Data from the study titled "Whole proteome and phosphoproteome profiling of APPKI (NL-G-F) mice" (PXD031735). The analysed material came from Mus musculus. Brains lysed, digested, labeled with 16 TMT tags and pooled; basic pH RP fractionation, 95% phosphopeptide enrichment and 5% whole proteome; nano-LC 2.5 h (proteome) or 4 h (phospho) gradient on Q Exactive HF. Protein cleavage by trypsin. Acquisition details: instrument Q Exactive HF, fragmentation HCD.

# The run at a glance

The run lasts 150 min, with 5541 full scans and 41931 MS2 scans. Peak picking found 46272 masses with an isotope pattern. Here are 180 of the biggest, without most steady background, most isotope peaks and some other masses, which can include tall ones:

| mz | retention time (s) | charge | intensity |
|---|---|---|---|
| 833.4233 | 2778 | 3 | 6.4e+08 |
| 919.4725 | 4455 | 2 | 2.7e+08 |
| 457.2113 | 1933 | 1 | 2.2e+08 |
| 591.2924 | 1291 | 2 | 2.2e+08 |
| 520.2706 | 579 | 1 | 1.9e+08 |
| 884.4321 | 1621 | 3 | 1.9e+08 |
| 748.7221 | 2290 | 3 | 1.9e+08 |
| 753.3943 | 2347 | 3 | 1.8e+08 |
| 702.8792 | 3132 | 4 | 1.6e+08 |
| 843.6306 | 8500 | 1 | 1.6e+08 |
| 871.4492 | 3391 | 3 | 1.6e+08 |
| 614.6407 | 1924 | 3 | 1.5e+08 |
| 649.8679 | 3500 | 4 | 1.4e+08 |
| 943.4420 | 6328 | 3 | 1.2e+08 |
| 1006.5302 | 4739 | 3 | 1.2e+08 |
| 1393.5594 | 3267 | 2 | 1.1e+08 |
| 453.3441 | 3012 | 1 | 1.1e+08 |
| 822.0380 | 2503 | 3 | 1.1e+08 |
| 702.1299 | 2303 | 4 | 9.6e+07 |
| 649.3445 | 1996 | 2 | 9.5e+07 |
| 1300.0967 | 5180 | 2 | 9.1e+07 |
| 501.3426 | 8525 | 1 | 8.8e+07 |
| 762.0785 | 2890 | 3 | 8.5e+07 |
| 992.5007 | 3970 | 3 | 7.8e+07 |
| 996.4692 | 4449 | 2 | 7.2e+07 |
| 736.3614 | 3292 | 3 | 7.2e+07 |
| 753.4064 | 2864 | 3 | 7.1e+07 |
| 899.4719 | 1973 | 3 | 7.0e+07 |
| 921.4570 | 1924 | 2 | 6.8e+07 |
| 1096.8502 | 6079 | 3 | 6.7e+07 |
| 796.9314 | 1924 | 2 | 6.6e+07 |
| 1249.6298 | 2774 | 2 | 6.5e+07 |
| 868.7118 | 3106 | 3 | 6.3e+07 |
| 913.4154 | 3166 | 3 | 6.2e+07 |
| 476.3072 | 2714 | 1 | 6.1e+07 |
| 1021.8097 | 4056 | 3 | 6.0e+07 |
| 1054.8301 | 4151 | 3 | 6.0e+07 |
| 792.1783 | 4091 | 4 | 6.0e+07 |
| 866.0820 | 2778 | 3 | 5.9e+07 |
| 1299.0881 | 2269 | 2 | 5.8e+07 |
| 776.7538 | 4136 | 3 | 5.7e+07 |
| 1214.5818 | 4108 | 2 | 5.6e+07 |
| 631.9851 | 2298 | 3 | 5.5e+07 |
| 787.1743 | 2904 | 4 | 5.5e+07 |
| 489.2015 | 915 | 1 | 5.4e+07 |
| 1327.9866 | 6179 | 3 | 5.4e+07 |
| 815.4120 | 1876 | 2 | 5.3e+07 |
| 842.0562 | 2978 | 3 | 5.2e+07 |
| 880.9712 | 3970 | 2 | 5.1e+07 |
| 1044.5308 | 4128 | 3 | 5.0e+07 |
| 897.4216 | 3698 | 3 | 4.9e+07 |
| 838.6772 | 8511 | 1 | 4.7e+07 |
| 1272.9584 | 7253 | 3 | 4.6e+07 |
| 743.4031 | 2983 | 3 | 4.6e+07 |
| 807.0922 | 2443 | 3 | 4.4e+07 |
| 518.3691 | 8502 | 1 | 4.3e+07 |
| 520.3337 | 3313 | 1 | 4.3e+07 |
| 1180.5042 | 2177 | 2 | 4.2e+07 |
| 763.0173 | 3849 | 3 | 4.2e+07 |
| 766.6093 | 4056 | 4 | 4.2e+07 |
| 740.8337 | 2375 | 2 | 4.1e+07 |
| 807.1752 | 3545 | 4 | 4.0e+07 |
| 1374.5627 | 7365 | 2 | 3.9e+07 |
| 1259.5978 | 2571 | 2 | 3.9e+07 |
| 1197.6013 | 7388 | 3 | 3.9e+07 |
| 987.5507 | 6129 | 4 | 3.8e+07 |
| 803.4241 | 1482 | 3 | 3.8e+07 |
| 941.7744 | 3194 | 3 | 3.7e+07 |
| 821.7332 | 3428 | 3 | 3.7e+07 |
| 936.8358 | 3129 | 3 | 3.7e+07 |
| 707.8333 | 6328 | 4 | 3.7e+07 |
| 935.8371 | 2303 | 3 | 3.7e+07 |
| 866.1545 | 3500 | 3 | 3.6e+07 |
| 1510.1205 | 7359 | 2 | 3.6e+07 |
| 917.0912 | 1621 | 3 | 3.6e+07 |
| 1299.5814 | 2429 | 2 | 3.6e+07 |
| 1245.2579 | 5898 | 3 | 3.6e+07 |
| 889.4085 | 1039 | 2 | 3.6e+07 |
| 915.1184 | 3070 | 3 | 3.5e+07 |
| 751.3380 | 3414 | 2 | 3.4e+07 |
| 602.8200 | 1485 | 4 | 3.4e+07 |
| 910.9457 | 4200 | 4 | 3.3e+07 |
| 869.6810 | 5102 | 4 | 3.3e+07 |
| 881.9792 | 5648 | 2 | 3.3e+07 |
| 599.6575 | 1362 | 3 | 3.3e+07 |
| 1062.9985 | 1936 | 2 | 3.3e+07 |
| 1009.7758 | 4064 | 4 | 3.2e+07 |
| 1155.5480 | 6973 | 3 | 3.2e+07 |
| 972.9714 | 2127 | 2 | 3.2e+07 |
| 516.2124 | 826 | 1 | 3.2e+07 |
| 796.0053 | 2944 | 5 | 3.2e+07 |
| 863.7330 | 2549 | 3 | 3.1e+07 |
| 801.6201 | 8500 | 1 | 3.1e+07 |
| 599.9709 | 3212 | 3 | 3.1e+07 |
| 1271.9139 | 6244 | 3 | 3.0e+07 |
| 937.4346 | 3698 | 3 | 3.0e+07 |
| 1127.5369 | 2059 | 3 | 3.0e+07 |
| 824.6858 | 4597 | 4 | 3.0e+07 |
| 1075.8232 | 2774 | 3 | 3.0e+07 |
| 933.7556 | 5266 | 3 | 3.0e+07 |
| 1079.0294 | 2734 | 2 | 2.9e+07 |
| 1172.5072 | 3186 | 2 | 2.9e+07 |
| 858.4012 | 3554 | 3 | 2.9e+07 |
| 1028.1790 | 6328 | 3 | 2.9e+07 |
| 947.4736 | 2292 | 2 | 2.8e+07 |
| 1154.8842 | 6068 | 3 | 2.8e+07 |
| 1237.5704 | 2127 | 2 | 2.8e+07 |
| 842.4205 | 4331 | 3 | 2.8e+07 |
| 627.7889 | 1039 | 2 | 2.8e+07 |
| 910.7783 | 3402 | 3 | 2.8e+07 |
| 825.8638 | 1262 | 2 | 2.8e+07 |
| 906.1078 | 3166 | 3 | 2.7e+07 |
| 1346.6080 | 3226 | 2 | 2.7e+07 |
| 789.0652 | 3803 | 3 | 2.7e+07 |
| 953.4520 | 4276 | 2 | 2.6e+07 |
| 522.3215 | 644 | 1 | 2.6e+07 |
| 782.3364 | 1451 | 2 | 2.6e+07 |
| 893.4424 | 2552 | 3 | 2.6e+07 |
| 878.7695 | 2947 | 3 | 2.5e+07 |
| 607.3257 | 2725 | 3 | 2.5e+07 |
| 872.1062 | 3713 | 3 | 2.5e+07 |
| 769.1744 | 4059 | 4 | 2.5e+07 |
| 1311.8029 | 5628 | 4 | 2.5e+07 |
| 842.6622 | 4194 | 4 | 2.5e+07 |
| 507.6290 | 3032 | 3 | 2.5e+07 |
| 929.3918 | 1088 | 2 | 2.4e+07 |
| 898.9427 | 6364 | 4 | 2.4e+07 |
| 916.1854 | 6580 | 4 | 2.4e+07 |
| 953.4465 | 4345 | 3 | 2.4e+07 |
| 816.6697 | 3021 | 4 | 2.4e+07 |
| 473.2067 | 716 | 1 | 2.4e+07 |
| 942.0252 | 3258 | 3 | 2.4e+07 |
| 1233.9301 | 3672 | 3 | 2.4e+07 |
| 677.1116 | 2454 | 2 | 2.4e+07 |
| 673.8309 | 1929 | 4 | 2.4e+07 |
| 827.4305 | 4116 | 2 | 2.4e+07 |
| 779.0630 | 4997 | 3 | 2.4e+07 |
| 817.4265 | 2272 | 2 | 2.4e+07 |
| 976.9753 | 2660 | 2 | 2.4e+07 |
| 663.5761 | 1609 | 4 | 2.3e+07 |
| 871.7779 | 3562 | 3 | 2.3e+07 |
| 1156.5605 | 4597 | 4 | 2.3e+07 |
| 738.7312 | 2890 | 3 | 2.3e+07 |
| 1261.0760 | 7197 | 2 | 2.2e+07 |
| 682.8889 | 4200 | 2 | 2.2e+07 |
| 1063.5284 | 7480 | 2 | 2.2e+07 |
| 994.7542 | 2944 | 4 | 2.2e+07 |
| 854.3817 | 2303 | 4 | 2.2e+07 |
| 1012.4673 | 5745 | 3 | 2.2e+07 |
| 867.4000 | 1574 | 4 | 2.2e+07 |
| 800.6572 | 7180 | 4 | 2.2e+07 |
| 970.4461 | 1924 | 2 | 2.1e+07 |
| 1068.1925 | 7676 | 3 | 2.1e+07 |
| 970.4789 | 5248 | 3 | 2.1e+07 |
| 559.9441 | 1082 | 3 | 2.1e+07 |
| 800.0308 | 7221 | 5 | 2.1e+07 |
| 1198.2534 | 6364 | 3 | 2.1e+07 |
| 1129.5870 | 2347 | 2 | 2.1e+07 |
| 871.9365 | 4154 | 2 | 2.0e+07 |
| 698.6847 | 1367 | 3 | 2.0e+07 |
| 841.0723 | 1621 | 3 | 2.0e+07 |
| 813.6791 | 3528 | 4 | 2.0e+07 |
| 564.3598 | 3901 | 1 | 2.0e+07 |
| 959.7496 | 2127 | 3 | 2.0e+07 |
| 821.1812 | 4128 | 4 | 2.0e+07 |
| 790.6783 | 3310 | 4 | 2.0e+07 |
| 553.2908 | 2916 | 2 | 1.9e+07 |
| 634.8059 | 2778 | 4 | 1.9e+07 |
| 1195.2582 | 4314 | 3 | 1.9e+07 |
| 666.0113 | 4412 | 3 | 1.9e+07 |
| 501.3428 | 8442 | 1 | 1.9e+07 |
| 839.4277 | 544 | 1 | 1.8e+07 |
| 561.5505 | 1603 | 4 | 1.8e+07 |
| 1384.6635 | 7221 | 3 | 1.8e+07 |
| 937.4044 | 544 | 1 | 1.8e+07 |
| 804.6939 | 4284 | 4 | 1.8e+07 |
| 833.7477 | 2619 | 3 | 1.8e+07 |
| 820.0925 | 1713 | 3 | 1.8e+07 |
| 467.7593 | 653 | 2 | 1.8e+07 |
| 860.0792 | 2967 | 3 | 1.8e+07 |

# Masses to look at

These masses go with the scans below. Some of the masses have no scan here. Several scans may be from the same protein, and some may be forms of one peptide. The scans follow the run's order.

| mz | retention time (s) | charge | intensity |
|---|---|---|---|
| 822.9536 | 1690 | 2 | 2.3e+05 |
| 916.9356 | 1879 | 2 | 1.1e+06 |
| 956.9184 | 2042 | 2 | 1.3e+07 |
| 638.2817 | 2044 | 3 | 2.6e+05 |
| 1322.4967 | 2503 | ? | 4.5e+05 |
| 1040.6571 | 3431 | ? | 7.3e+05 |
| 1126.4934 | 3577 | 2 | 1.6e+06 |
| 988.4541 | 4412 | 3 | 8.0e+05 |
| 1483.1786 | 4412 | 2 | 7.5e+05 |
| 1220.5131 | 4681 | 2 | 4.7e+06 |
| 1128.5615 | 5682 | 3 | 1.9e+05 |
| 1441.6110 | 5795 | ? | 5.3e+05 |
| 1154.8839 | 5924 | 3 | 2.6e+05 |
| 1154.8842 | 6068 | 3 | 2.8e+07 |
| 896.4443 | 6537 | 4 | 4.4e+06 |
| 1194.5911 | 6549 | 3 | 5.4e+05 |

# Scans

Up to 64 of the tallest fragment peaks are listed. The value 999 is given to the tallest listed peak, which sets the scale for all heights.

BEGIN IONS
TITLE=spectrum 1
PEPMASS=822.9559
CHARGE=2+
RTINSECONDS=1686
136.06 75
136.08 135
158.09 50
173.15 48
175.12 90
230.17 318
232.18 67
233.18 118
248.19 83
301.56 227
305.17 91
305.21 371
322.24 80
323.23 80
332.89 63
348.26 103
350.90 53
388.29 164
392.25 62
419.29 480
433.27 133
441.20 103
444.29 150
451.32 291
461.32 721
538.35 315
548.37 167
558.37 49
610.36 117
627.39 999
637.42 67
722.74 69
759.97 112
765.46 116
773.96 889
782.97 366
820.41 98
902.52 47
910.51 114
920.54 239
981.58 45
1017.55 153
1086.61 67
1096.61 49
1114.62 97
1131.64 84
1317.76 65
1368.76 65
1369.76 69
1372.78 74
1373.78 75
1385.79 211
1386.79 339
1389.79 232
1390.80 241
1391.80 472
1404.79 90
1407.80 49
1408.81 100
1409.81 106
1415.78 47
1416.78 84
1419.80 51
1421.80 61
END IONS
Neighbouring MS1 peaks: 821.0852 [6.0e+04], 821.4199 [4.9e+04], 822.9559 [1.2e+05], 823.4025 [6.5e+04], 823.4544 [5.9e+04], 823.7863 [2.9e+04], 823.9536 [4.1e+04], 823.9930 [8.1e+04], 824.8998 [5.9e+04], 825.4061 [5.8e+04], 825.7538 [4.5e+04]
Possible sequences:
#1 (+304.21)-RPS(+79.97)PGEVSK(+304.21) - very high, 99%
Source protein: Neurabin-1 (Ppp1r9a, H3BJD6)
Fragment matches: {"y1": 451.32, "y2": 538.35, "y3": 637.42, "y6": 920.54, "b1": 461.32, "b2": 558.37, "y6-H2O": 902.52, "y8-H3PO4": 1086.61, "b3-H3PO4": 627.39, "b6-H3PO4": 910.51, "b8-H3PO4": 1096.61, "precursor-H3PO4++": 773.96, "cleaved tag": 305.21}

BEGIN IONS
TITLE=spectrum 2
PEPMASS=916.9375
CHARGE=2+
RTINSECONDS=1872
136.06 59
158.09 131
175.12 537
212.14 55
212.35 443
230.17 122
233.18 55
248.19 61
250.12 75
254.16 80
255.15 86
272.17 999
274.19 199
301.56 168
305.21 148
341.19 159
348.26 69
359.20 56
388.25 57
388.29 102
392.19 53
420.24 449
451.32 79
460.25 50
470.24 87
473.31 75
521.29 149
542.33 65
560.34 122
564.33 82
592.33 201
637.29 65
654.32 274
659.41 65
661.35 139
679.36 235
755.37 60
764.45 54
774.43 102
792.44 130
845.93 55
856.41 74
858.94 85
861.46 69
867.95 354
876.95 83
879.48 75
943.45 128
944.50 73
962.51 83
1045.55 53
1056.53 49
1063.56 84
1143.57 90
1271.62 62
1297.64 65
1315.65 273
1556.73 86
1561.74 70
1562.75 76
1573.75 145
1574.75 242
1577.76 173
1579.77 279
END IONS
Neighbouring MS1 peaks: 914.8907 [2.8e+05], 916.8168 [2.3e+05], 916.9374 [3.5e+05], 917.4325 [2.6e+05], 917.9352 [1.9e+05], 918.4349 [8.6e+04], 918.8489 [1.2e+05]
Possible sequences:
#1 (+304.21)-DTASLSTTPSES(+79.97)PR - high, 90%
#2 (+304.21)-DTASLSTTPS(+79.97)ESPR - very low, 5%
Positional isomers that this scan does not fully resolve.
Source protein: Gephyrin (Gphn, Q8BUV3)
Fragment matches, assuming the first: {"y1": 175.12, "y2": 272.17, "b1": 420.24, "b2": 521.29, "b3": 592.33, "b4": 679.36, "b5": 792.44, "b6": 879.48, "y1-NH3": 158.09, "y2-H2O": 254.16, "y2-NH3": 255.15, "y3-H3PO4": 341.19, "y4-H3PO4": 470.24, "y6-H3PO4": 654.32, "y7-H3PO4": 755.37, "y8-H3PO4": 856.41, "y9-H3PO4": 943.45, "y10-H3PO4": 1056.53, "y11-H3PO4": 1143.57, "y13-H3PO4": 1315.65, "b4-H2O": 661.35, "b5-H2O": 774.43, "b6-H2O": 861.46, "b7-H2O": 962.51, "b8-H2O": 1063.56, "a3": 564.33, "a5": 764.45, "precursor-H3PO4++": 867.95, "cleaved tag": 305.21}

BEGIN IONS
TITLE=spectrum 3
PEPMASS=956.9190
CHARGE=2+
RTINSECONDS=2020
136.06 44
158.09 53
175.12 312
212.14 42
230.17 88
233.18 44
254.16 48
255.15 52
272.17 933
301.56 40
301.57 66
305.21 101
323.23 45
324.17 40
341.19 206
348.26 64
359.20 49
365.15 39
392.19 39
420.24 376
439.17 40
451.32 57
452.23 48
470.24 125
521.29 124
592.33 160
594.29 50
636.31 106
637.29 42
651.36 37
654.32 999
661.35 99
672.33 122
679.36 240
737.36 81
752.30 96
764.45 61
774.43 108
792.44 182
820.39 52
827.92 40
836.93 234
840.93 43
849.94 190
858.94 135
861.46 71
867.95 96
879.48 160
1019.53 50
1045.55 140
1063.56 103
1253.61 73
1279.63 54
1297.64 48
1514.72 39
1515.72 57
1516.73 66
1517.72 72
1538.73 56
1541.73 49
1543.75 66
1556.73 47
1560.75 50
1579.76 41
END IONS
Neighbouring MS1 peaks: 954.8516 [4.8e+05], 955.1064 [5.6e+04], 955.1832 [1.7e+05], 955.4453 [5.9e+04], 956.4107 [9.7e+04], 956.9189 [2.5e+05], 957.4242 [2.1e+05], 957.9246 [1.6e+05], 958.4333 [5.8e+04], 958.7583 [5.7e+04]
Relative to scan 2, the neutral mass is about 79.96 Da heavier. Shared peaks include that scan's b1, b2, b3, b4, b5, b6, y1 and y2.
Possible sequences:
#1 (+304.21)-DTASLSTT(+79.97)PSES(+79.97)PR - high, 90%
Source protein: Gephyrin (Gphn, Q8BUV3)
Fragment matches: {"y1": 175.12, "y2": 272.17, "y3": 439.17, "y6": 752.30, "b1": 420.24, "b2": 521.29, "b3": 592.33, "b4": 679.36, "b5": 792.44, "b6": 879.48, "y1-NH3": 158.09, "y2-H2O": 254.16, "y2-NH3": 255.15, "y3-H3PO4": 341.19, "y4-H3PO4": 470.24, "y6-H3PO4": 654.32, "b4-H2O": 661.35, "b5-H2O": 774.43, "b6-H2O": 861.46, "b8-H3PO4": 1063.56, "a4": 651.36, "a5": 764.45, "cleaved tag": 305.21}

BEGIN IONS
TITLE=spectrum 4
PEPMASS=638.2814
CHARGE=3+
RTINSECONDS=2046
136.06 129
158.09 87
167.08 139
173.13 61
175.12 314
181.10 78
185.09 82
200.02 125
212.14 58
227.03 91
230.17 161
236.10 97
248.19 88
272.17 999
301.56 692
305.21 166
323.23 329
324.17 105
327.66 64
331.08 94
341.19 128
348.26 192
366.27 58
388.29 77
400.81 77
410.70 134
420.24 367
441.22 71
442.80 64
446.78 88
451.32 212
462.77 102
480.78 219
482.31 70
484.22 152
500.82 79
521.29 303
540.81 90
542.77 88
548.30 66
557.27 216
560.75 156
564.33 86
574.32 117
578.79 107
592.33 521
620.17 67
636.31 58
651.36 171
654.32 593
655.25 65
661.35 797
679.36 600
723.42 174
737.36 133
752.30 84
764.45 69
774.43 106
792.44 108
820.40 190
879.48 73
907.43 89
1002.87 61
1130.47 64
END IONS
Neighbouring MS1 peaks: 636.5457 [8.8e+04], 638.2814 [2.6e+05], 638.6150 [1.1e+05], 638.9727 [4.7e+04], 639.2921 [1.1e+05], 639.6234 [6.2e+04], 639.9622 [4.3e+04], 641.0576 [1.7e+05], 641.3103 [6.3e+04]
Same neutral mass as scan 3, in a different charge state and at about the same time. The peaks in common include scan 3's b2, b3, b4, b5, b6, y1, y2 and y6.
Possible sequences:
#1 (+304.21)-DTASLSTT(+79.97)PSES(+79.97)PR - moderate, 80%
#2 (+304.21)-DTASLST(+79.97)TPSES(+79.97)PR - very low, 15%
Positional isomers that this scan does not fully resolve.
Source protein: Gephyrin (Gphn, Q8BUV3)
Fragment matches, assuming the first: {"y1": 175.12, "y2": 272.17, "y5": 655.25, "y6": 752.30, "b1": 420.24, "b2": 521.29, "b3": 592.33, "b4": 679.36, "b5": 792.44, "b6": 879.48, "y1-NH3": 158.09, "y3-H3PO4": 341.19, "y5-H3PO4": 557.27, "y6-H3PO4": 654.32, "y6-H3PO4++": 327.66, "b3-H2O": 574.32, "b4-H2O": 661.35, "b5-H2O": 774.43, "a3": 564.33, "a4": 651.36, "a5": 764.45, "internal PS-H2O": 167.08, "internal PS": 185.09, "cleaved tag": 305.21}

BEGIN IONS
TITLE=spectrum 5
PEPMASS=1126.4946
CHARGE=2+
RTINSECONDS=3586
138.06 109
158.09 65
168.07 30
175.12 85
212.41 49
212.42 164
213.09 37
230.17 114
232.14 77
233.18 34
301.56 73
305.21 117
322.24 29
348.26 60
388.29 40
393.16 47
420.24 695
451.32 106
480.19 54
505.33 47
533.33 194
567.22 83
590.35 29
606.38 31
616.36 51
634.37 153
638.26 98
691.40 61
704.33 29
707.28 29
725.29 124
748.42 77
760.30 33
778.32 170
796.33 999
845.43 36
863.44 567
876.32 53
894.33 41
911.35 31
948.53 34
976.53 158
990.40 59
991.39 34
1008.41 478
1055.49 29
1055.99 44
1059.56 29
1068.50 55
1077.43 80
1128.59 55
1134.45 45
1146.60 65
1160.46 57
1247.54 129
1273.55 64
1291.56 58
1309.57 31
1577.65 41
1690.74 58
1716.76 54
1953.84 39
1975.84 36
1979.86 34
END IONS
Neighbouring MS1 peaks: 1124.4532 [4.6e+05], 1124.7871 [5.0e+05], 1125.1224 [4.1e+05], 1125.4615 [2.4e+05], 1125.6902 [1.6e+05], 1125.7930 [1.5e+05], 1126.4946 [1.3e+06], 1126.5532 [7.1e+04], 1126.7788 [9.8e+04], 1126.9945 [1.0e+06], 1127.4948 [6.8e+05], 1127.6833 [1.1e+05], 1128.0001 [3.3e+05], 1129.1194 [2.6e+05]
Possible sequences:
#1 [+304.2071]-DLTGGDLTS[+79.9663]PDASASSC[+58.0055]GR - high, 90%
Source protein: Neurabin-1 (Ppp1r9a, H3BJD6)
Fragment matches: {"y1": 175.12, "y2": 232.14, "y3": 393.16, "y4": 480.19, "y5": 567.22, "y6": 638.26, "y7": 725.29, "y8": 796.33, "y9": 911.35, "y10": 1008.41, "b1": 420.24, "b2": 533.33, "b3": 634.37, "b4": 691.40, "b5": 748.42, "b6": 863.44, "b7": 976.53, "y1-NH3": 158.09, "y7-H2O": 707.28, "y8-H2O": 778.32, "y9-NH3": 894.33, "y10-H2O": 990.40, "y10-NH3": 991.39, "y11-H3PO4": 1077.43, "y13-H3PO4": 1291.56, "b3-H2O": 616.36, "b6-H2O": 845.43, "b8-H2O": 1059.56, "b9-H3PO4": 1146.60, "a2": 505.33, "a3": 606.38, "a7": 948.53, "internal PD": 213.09, "cleaved tag": 305.21}

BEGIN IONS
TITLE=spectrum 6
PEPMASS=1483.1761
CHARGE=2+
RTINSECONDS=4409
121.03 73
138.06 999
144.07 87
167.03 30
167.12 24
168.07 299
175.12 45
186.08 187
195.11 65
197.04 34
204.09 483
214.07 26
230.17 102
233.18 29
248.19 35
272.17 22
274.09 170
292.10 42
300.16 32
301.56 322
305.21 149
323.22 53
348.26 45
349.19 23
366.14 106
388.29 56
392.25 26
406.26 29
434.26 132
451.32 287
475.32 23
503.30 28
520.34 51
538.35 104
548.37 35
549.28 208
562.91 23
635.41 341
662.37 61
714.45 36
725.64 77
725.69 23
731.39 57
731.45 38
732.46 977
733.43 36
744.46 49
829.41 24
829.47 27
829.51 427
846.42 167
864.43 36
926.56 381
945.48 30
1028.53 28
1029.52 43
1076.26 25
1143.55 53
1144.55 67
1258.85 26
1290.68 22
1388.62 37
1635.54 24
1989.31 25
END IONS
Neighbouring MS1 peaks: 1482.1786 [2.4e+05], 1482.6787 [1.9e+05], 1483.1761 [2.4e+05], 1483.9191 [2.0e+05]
Possible sequences:
#1 (+304.21)-EDLS(+79.97)DVTDEDT(+79.97)GPAQPPPPSK(+304.21) selected as M+2 - low, 45%
#2 (+304.21)-EDLSDVT(+79.97)DEDT(+79.97)GPAQPPPPSK(+304.21) selected as M+2 - very low, 35%
#3 (+304.21)-EDLS(+79.97)DVT(+79.97)DEDTGPAQPPPPSK(+304.21) selected as M+2 - very low, 10%
#4 (+304.21)-EDLSDVT(+79.97)DEDT(+79.97)GPAQ(+0.98)PPPPSK(+304.21) selected as M+1 - very low, 5%
Source protein: Rab-like protein 6 (Rabl6, Q5U3K5)
Fragment matches, assuming the first: {"y1": 451.32, "y2": 538.35, "y3": 635.41, "y4": 732.46, "y5": 829.51, "y6": 926.56, "b1": 434.26, "b2": 549.28, "b3": 662.37, "y2-H2O": 520.34, "y4-H2O": 714.45, "b4-H3PO4": 731.39, "b5-H3PO4": 846.42, "b6-H3PO4": 945.48, "a1": 406.26, "internal PP-CO": 167.12, "internal PP": 195.11, "cleaved tag": 305.21}

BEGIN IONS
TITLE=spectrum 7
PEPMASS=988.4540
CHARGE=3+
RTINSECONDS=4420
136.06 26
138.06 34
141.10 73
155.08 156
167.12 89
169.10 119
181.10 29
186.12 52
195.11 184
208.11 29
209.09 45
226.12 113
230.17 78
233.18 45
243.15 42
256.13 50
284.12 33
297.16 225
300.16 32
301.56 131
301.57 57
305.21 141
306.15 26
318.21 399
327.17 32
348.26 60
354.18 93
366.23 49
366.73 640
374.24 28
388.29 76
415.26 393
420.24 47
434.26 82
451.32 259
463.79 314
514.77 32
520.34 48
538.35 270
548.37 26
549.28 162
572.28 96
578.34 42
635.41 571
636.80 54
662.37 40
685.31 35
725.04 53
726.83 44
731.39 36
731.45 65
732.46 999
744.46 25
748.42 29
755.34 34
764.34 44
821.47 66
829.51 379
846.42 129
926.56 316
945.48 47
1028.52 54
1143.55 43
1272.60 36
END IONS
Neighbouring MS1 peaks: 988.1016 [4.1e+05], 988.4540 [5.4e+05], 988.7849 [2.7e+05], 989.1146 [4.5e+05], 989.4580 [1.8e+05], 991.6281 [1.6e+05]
Possible sequences:
#1 (+304.21)-EDLS(+79.97)DVT(+79.97)DEDTGPAQPPPPSK(+304.21) - low, 50%
#2 (+304.21)-EDLS(+79.97)DVTDEDT(+79.97)GPAQPPPPSK(+304.21) - low, 45%
Positional isomers that this scan does not fully resolve.
Source protein: Rab-like protein 6 (Rabl6, Q5U3K5)
Fragment matches, assuming the first: {"y1": 451.32, "y2": 538.35, "y3": 635.41, "y3++": 318.21, "y4": 732.46, "y4++": 366.73, "y5": 829.51, "y5++": 415.26, "y6": 926.56, "y6++": 463.79, "b1": 434.26, "b2": 549.28, "b3": 662.37, "y2-H2O": 520.34, "b4-H3PO4": 731.39, "b5-H3PO4": 846.42, "b6-H3PO4": 945.48, "internal PA-CO": 141.10, "internal GP": 155.08, "internal PP-CO": 167.12, "internal PA": 169.10, "internal PP": 195.11, "internal QP": 226.12, "internal TGP": 256.13, "internal PAQ": 297.16, "internal TGPA": 327.17, "internal GPAQ": 354.18, "cleaved tag": 305.21}

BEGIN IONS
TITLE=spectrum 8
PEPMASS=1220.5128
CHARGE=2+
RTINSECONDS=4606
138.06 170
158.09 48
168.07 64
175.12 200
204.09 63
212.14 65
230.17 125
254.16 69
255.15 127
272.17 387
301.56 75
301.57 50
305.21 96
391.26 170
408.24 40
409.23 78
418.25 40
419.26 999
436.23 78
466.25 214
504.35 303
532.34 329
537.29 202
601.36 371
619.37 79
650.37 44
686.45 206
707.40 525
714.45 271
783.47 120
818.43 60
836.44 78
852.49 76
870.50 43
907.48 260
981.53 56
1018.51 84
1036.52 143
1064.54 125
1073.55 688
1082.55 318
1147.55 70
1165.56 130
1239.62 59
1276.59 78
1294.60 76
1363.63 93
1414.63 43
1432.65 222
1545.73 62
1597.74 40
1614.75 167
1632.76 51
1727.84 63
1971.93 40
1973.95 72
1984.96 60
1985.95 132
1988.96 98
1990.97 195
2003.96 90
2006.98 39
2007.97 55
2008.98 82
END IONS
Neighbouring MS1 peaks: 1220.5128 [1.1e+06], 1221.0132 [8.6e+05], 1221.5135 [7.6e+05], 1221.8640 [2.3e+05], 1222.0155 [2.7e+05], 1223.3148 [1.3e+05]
Possible sequences:
#1 (+304.21)-NIS(+79.97)LS(+79.97)S(+79.97)EEEAEGLAGHPR - moderate, 80%
Source protein: Rab-like protein 6 (Rabl6, Q5U3K5), if the peptide is right
Fragment matches: {"y1": 175.12, "y2": 272.17, "y3": 409.23, "y4": 466.25, "y5": 537.29, "y6": 650.37, "y7": 707.40, "y8": 836.44, "y9": 907.48, "y10": 1036.52, "y11": 1165.56, "y12": 1294.60, "b1": 419.26, "b2": 532.34, "y1-NH3": 158.09, "y2-H2O": 254.16, "y2-NH3": 255.15, "y8-H2O": 818.43, "y10-H2O": 1018.51, "y11-H2O": 1147.55, "y12-H2O": 1276.59, "y13-H3PO4": 1363.63, "b3-H3PO4": 601.36, "b4-H3PO4": 714.45, "a1": 391.26, "a2": 504.35, "cleaved tag": 305.21}

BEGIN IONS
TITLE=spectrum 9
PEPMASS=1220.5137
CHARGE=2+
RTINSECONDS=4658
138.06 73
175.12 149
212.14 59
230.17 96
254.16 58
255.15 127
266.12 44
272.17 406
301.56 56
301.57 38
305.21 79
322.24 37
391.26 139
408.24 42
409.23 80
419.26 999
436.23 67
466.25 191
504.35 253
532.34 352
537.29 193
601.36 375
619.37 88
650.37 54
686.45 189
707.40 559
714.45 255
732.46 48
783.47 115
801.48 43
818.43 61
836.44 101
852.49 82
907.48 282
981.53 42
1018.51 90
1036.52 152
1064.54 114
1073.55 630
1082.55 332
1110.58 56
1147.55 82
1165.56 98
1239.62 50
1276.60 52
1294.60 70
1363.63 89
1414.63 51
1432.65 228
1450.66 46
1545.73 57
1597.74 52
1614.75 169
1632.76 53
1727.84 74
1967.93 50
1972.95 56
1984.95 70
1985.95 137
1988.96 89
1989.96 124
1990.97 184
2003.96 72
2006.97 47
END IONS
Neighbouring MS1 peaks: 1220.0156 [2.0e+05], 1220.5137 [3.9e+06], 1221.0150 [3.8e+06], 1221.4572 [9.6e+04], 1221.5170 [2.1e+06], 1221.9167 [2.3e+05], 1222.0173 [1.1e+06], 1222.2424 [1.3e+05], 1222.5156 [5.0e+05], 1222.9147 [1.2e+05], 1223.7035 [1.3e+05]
Possible sequences:
#1 (+304.21)-NIS(+79.97)LS(+79.97)S(+79.97)EEEAEGLAGHPR - low, 45%
Source protein: Rab-like protein 6 (Rabl6, Q5U3K5), if the peptide is right
Fragment matches: {"y1": 175.12, "y2": 272.17, "y3": 409.23, "y4": 466.25, "y5": 537.29, "y6": 650.37, "y7": 707.40, "y8": 836.44, "y9": 907.48, "y10": 1036.52, "y11": 1165.56, "y12": 1294.60, "b1": 419.26, "b2": 532.34, "y2-H2O": 254.16, "y2-NH3": 255.15, "y8-H2O": 818.43, "y10-H2O": 1018.51, "y11-H2O": 1147.55, "y12-H2O": 1276.60, "y13-H3PO4": 1363.63, "b3-H3PO4": 601.36, "b4-H3PO4": 714.45, "a1": 391.26, "a2": 504.35, "internal AGH": 266.12, "cleaved tag": 305.21}

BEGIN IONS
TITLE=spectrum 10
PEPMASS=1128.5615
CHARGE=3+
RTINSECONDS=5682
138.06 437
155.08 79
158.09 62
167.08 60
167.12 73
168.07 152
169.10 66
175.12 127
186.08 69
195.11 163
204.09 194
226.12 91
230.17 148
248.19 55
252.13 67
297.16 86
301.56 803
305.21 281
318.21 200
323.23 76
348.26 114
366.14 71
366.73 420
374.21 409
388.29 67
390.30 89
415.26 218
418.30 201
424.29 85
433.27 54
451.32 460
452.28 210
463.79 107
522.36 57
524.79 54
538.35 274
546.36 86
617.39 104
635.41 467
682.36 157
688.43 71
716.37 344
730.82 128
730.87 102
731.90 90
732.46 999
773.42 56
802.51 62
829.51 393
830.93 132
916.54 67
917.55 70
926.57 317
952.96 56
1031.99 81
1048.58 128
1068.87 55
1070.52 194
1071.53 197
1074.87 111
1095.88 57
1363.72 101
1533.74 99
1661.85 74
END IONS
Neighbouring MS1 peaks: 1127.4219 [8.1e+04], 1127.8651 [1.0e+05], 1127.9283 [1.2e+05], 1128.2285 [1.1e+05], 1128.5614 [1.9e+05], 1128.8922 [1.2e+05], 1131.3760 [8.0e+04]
Possible sequences:
#1 (+304.21)-FPVREDLSDVT(+79.97)DEDTGPAQPPPPSK(+304.21) selected as M+1 - very high, 99%
Source protein: Rab-like protein 6 (Rabl6, Q5U3K5)
Fragment matches: {"y1": 451.32, "y2": 538.35, "y3": 635.41, "y3++": 318.21, "y4": 732.46, "y4++": 366.73, "y5": 829.51, "y5++": 415.26, "y6": 926.57, "y6++": 463.79, "b1": 452.28, "b6": 1048.58, "b6++": 524.79, "b9": 1363.72, "b9++": 682.36, "b10++": 731.90, "y3-H2O": 617.39, "b11-H3PO4++": 773.42, "b12-H3PO4++": 830.93, "b14-H3PO4++": 952.96, "b16-H3PO4++": 1031.99, "a1": 424.29, "internal GP": 155.08, "internal PP-CO": 167.12, "internal PA": 169.10, "internal PP": 195.11, "internal QP": 226.12, "internal PAQ": 297.16, "cleaved tag": 305.21}

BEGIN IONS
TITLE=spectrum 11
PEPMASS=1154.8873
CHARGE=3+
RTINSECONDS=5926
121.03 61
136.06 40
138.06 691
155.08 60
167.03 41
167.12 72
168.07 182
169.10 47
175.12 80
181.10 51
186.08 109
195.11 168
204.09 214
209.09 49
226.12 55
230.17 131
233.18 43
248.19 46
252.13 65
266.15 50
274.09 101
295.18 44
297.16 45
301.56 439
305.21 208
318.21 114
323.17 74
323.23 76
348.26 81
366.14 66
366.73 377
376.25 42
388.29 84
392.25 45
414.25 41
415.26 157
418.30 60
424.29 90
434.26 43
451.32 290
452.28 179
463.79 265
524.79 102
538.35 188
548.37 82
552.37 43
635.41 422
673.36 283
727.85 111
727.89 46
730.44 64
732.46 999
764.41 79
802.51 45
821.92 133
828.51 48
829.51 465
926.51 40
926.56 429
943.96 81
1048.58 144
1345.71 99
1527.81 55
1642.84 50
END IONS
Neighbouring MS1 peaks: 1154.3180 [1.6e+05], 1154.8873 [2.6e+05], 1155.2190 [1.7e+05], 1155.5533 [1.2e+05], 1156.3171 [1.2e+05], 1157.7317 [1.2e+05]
Possible sequences:
#1 (+304.21)-FPVREDLS(+79.97)DVT(+79.97)DEDTGPAQPPPPSK(+304.21) - low, 45%
#2 (+304.21)-FPVREDLS(+79.97)DVTDEDT(+79.97)GPAQPPPPSK(+304.21) - low, 45%
Positional isomers that this scan does not fully resolve.
Source protein: Rab-like protein 6 (Rabl6, Q5U3K5)
Fragment matches, assuming the first: {"y1": 451.32, "y2": 538.35, "y3": 635.41, "y3++": 318.21, "y4": 732.46, "y4++": 366.73, "y5": 829.51, "y5++": 415.26, "y6": 926.56, "y6++": 463.79, "b1": 452.28, "b6": 1048.58, "b6++": 524.79, "b9-H3PO4": 1345.71, "b9-H3PO4++": 673.36, "a1": 424.29, "internal GP": 155.08, "internal PP-CO": 167.12, "internal PA": 169.10, "internal PP": 195.11, "internal QP": 226.12, "internal PAQ": 297.16, "internal QPP": 323.17, "cleaved tag": 305.21}

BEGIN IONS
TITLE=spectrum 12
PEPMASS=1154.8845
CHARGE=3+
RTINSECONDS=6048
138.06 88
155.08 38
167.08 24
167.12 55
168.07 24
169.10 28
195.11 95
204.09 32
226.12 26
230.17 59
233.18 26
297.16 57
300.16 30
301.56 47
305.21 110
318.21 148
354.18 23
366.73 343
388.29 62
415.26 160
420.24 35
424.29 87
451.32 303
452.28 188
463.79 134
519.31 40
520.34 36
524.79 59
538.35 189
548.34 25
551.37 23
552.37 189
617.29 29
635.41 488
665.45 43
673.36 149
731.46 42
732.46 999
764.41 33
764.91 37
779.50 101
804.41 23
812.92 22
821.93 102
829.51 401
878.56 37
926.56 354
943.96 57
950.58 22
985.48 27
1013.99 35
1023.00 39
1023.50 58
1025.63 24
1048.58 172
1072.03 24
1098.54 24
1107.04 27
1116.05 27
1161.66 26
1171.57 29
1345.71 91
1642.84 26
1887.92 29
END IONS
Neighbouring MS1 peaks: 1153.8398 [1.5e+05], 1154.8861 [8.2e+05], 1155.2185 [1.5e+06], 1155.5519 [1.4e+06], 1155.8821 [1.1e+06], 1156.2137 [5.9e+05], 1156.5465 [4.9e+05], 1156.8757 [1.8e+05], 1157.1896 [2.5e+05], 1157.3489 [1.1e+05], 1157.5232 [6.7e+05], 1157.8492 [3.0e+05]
Possible sequences:
#1 (+304.21)-FPVREDLS(+79.97)DVTDEDT(+79.97)GPAQPPPPSK(+304.21) - low, 55%
#2 (+304.21)-FPVREDLS(+79.97)DVT(+79.97)DEDTGPAQPPPPSK(+304.21) - very low, 35%
Positional isomers that this scan does not fully resolve.
Source protein: Rab-like protein 6 (Rabl6, Q5U3K5)
Fragment matches, assuming the first: {"y1": 451.32, "y2": 538.35, "y3": 635.41, "y3++": 318.21, "y4": 732.46, "y4++": 366.73, "y5": 829.51, "y5++": 415.26, "y6": 926.56, "y6++": 463.79, "b1": 452.28, "b6": 1048.58, "b6++": 524.79, "b7": 1161.66, "y2-H2O": 520.34, "b9-H3PO4": 1345.71, "b9-H3PO4++": 673.36, "a1": 424.29, "internal GP": 155.08, "internal PP-CO": 167.12, "internal PA": 169.10, "internal PP": 195.11, "internal QP": 226.12, "internal PAQ": 297.16, "internal GPAQ": 354.18, "cleaved tag": 305.21}

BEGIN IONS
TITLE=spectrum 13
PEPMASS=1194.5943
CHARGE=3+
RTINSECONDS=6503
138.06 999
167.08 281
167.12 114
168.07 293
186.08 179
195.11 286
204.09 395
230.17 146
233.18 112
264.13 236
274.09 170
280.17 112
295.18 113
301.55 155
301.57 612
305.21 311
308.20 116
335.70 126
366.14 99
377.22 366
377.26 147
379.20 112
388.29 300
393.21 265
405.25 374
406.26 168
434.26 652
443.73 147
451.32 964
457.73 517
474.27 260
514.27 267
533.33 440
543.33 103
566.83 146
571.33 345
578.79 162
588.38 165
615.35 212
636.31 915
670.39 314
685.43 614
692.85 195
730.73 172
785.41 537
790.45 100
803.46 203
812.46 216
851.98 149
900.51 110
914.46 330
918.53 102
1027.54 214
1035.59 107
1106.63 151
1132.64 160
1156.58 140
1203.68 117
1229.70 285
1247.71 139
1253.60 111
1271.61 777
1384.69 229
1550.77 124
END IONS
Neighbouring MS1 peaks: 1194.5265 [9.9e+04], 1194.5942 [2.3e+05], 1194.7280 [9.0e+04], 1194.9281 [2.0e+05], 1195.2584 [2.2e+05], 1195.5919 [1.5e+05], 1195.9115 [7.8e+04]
Possible sequences:
#1 (+304.21)-EVHDELEDLPS(+79.97)PPPPLSPPPTTS(+79.97)PHK(+304.21) - moderate, 75%
#2 (+304.21)-EVHDELEDLPSPPPPLS(+79.97)PPPTTS(+79.97)PHK(+304.21) - very low, 5%
#3 (+304.21)-EVHDELEDLPS(+79.97)PPPPLSPPPTT(+79.97)SPHK(+304.21) - very low, 5%
#4 (+304.21)-EVHDELEDLPS(+79.97)PPPPLSPPPT(+79.97)TSPHK(+304.21) - very low, 5%
Positional isomers that this scan does not fully resolve.
Source protein: Gephyrin (Gphn, Q8BUV3)
Fragment matches, assuming the first: {"y1": 451.32, "y2": 588.38, "y3": 685.43, "b1": 434.26, "b2": 533.33, "b3": 670.39, "b3++": 335.70, "b4": 785.41, "b4++": 393.21, "b5": 914.46, "b5++": 457.73, "b6": 1027.54, "b6++": 514.27, "b7": 1156.58, "b7++": 578.79, "b8": 1271.61, "b8++": 636.31, "b9": 1384.69, "b9++": 692.85, "y9-H3PO4": 1247.71, "y15-H3PO4++": 918.53, "b8-H2O": 1253.60, "b11-H3PO4": 1550.77, "a1": 406.26, "internal PP-CO": 167.12, "internal PP": 195.11, "internal PPL": 308.20, "internal SPPP": 379.20, "internal PPPL": 405.25, "cleaved tag": 305.21}

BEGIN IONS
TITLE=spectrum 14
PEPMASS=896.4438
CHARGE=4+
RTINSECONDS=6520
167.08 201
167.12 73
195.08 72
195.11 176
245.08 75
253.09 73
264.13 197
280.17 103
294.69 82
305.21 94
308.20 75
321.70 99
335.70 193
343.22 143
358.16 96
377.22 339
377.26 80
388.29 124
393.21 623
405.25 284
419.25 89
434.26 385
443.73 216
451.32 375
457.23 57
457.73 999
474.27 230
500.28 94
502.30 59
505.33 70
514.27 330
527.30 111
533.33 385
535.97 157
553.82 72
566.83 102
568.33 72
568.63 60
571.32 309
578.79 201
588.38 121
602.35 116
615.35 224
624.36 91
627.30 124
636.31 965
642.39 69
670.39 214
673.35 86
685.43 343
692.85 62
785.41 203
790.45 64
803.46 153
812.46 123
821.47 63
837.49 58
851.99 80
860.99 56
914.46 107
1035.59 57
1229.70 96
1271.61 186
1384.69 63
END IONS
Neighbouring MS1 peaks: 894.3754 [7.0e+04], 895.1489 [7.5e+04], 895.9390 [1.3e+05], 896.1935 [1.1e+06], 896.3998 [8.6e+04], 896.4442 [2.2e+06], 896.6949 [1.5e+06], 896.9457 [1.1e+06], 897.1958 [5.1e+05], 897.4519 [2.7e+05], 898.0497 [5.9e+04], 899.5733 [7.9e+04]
Possible sequences:
#1 (+304.21)-EVHDELEDLPS(+79.97)PPPPLSPPPTTS(+79.97)PHK(+304.21) selected as M+1 - low, 50%
#2 (+304.21)-EVHDELEDLPS(+79.97)PPPPLSPPPT(+79.97)TSPHK(+304.21) selected as M+1 - very low, 20%
#3 (+304.21)-EVHDELEDLPS(+79.97)PPPPLSPPPTT(+79.97)SPHK(+304.21) selected as M+1 - very low, 10%
#4 (+304.21)-EVHDELEDLPSPPPPLS(+79.97)PPPTTS(+79.97)PHK(+304.21) selected as M+1 - very low, 10%
Positional isomers that this scan does not fully resolve.
Source protein: Gephyrin (Gphn, Q8BUV3)
Fragment matches, assuming the first: {"y1": 451.32, "y2": 588.38, "y2++": 294.69, "y3": 685.43, "y3++": 343.22, "y9++": 673.35, "b1": 434.26, "b2": 533.33, "b3": 670.39, "b3++": 335.70, "b4": 785.41, "b4++": 393.21, "b5": 914.46, "b5++": 457.73, "b6++": 514.27, "b7++": 578.79, "b8": 1271.61, "b8++": 636.31, "b9": 1384.69, "b9++": 692.85, "y7-H3PO4++": 527.30, "y9-H3PO4++": 624.36, "y13-H3PO4++": 821.47, "b8-H2O++": 627.30, "a2": 505.33, "a3": 642.39, "internal PP-CO": 167.12, "internal PP": 195.11, "internal DE": 245.08, "internal HD": 253.09, "internal PPL": 308.20, "internal DEL": 358.16, "internal PPPL": 405.25, "internal PPPPL": 502.30, "cleaved tag": 305.21}

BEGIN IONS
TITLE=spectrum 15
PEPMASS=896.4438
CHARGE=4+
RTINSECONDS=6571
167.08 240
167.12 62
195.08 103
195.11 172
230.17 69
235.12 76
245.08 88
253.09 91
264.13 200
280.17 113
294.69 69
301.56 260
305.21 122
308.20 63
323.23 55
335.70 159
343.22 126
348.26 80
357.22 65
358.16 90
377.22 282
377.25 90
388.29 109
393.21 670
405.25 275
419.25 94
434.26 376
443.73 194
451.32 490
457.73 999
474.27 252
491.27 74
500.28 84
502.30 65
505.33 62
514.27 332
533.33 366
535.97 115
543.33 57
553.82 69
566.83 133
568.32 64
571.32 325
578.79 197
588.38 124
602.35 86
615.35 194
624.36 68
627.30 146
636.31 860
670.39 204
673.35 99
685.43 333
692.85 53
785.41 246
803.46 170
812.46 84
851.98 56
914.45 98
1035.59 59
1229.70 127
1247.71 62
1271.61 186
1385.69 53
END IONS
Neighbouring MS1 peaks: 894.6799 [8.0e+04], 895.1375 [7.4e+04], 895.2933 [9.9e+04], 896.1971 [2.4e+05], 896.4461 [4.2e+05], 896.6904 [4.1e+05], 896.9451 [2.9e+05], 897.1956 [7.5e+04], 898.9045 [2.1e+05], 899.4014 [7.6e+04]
Possible sequences:
#1 (+304.21)-EVHDELEDLPSPPPPLS(+79.97)PPPTTS(+79.97)PHK(+304.21) selected as M+1 - low, 45%
#2 (+304.21)-EVHDELEDLPS(+79.97)PPPPLSPPPTTS(+79.97)PHK(+304.21) selected as M+1 - very low, 20%
#3 (+304.21)-EVHDELEDLPSPPPPLS(+79.97)PPPT(+79.97)TSPHK(+304.21) selected as M+1 - very low, 15%
#4 (+304.21)-EVHDELEDLPSPPPPLS(+79.97)PPPTT(+79.97)SPHK(+304.21) selected as M+1 - very low, 10%
Positional isomers that this scan does not fully resolve.
Source protein: Gephyrin (Gphn, Q8BUV3)
Fragment matches, assuming the first: {"y1": 451.32, "y2": 588.38, "y2++": 294.69, "y3": 685.43, "y3++": 343.22, "y9++": 673.35, "b1": 434.26, "b2": 533.33, "b3": 670.39, "b3++": 335.70, "b4": 785.41, "b4++": 393.21, "b5": 914.45, "b5++": 457.73, "b6++": 514.27, "b7++": 578.79, "b8": 1271.61, "b8++": 636.31, "b9++": 692.85, "y9-H3PO4": 1247.71, "y9-H3PO4++": 624.36, "b8-H2O++": 627.30, "a2": 505.33, "internal PP-CO": 167.12, "internal PP": 195.11, "internal PH": 235.12, "internal DE": 245.08, "internal HD": 253.09, "internal PPL": 308.20, "internal DEL": 358.16, "internal PPPL": 405.25, "internal PPPPL": 502.30, "cleaved tag": 305.21}

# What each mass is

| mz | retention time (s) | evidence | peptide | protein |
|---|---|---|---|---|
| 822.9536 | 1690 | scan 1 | (+304.21)-RPS(+79.97)PGEVSK(+304.21) | Ppp1r9a |
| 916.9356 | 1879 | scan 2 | (+304.21)-DTASLSTTPSES(+79.97)PR (site uncertain) | Gphn |
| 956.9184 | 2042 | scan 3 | (+304.21)-DTASLSTT(+79.97)PSES(+79.97)PR | Gphn |
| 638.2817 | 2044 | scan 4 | (+304.21)-DTASLSTT(+79.97)PSES(+79.97)PR (site uncertain) | Gphn |
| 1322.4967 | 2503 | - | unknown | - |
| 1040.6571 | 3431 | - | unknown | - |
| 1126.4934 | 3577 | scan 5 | [+304.2071]-DLTGGDLTS[+79.9663]PDASASSC[+58.0055]GR | Ppp1r9a |
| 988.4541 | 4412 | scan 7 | (+304.21)-EDLS(+79.97)DVT(+79.97)DEDTGPAQPPPPSK(+304.21) (site uncertain) | Rabl6 |
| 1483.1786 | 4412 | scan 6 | (+304.21)-EDLS(+79.97)DVTDEDT(+79.97)GPAQPPPPSK(+304.21) selected as M+2 (modification uncertain) | Rabl6 |
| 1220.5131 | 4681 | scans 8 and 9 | (+304.21)-NIS(+79.97)LS(+79.97)S(+79.97)EEEAEGLAGHPR (uncertain) | Rabl6, if the peptide is right |
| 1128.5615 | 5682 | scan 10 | (+304.21)-FPVREDLSDVT(+79.97)DEDTGPAQPPPPSK(+304.21) selected as M+1 | Rabl6 |
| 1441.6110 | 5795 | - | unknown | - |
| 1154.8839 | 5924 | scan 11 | (+304.21)-FPVREDLS(+79.97)DVT(+79.97)DEDTGPAQPPPPSK(+304.21) (site uncertain) | Rabl6 |
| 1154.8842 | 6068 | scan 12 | (+304.21)-FPVREDLS(+79.97)DVTDEDT(+79.97)GPAQPPPPSK(+304.21) (site uncertain) | Rabl6 |
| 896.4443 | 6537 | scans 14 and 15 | (+304.21)-EVHDELEDLPS(+79.97)PPPPLSPPPTTS(+79.97)PHK(+304.21) selected as M+1 (site uncertain) | Gphn |
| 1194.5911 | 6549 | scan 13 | (+304.21)-EVHDELEDLPS(+79.97)PPPPLSPPPTTS(+79.97)PHK(+304.21) (site uncertain) | Gphn |

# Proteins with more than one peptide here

- Scans 1 and 5: 2 peptides of Neurabin-1 (Ppp1r9a, H3BJD6). These scans cover residues 364-382 and 839-847 of its 1292 residues.
- Scans 2, 3, 4, 13, 14 and 15: 2 peptides of Gephyrin (Gphn, Q8BUV3). These scans cover residues 178-203 and 259-272 of its 769 residues.
- Scans 6, 7, 10, 11 and 12: 2 peptides of Rab-like protein 6 (Rabl6, Q5U3K5). These scans cover residues 587-611 of its 725 residues. Scans 8 and 9 may belong here too.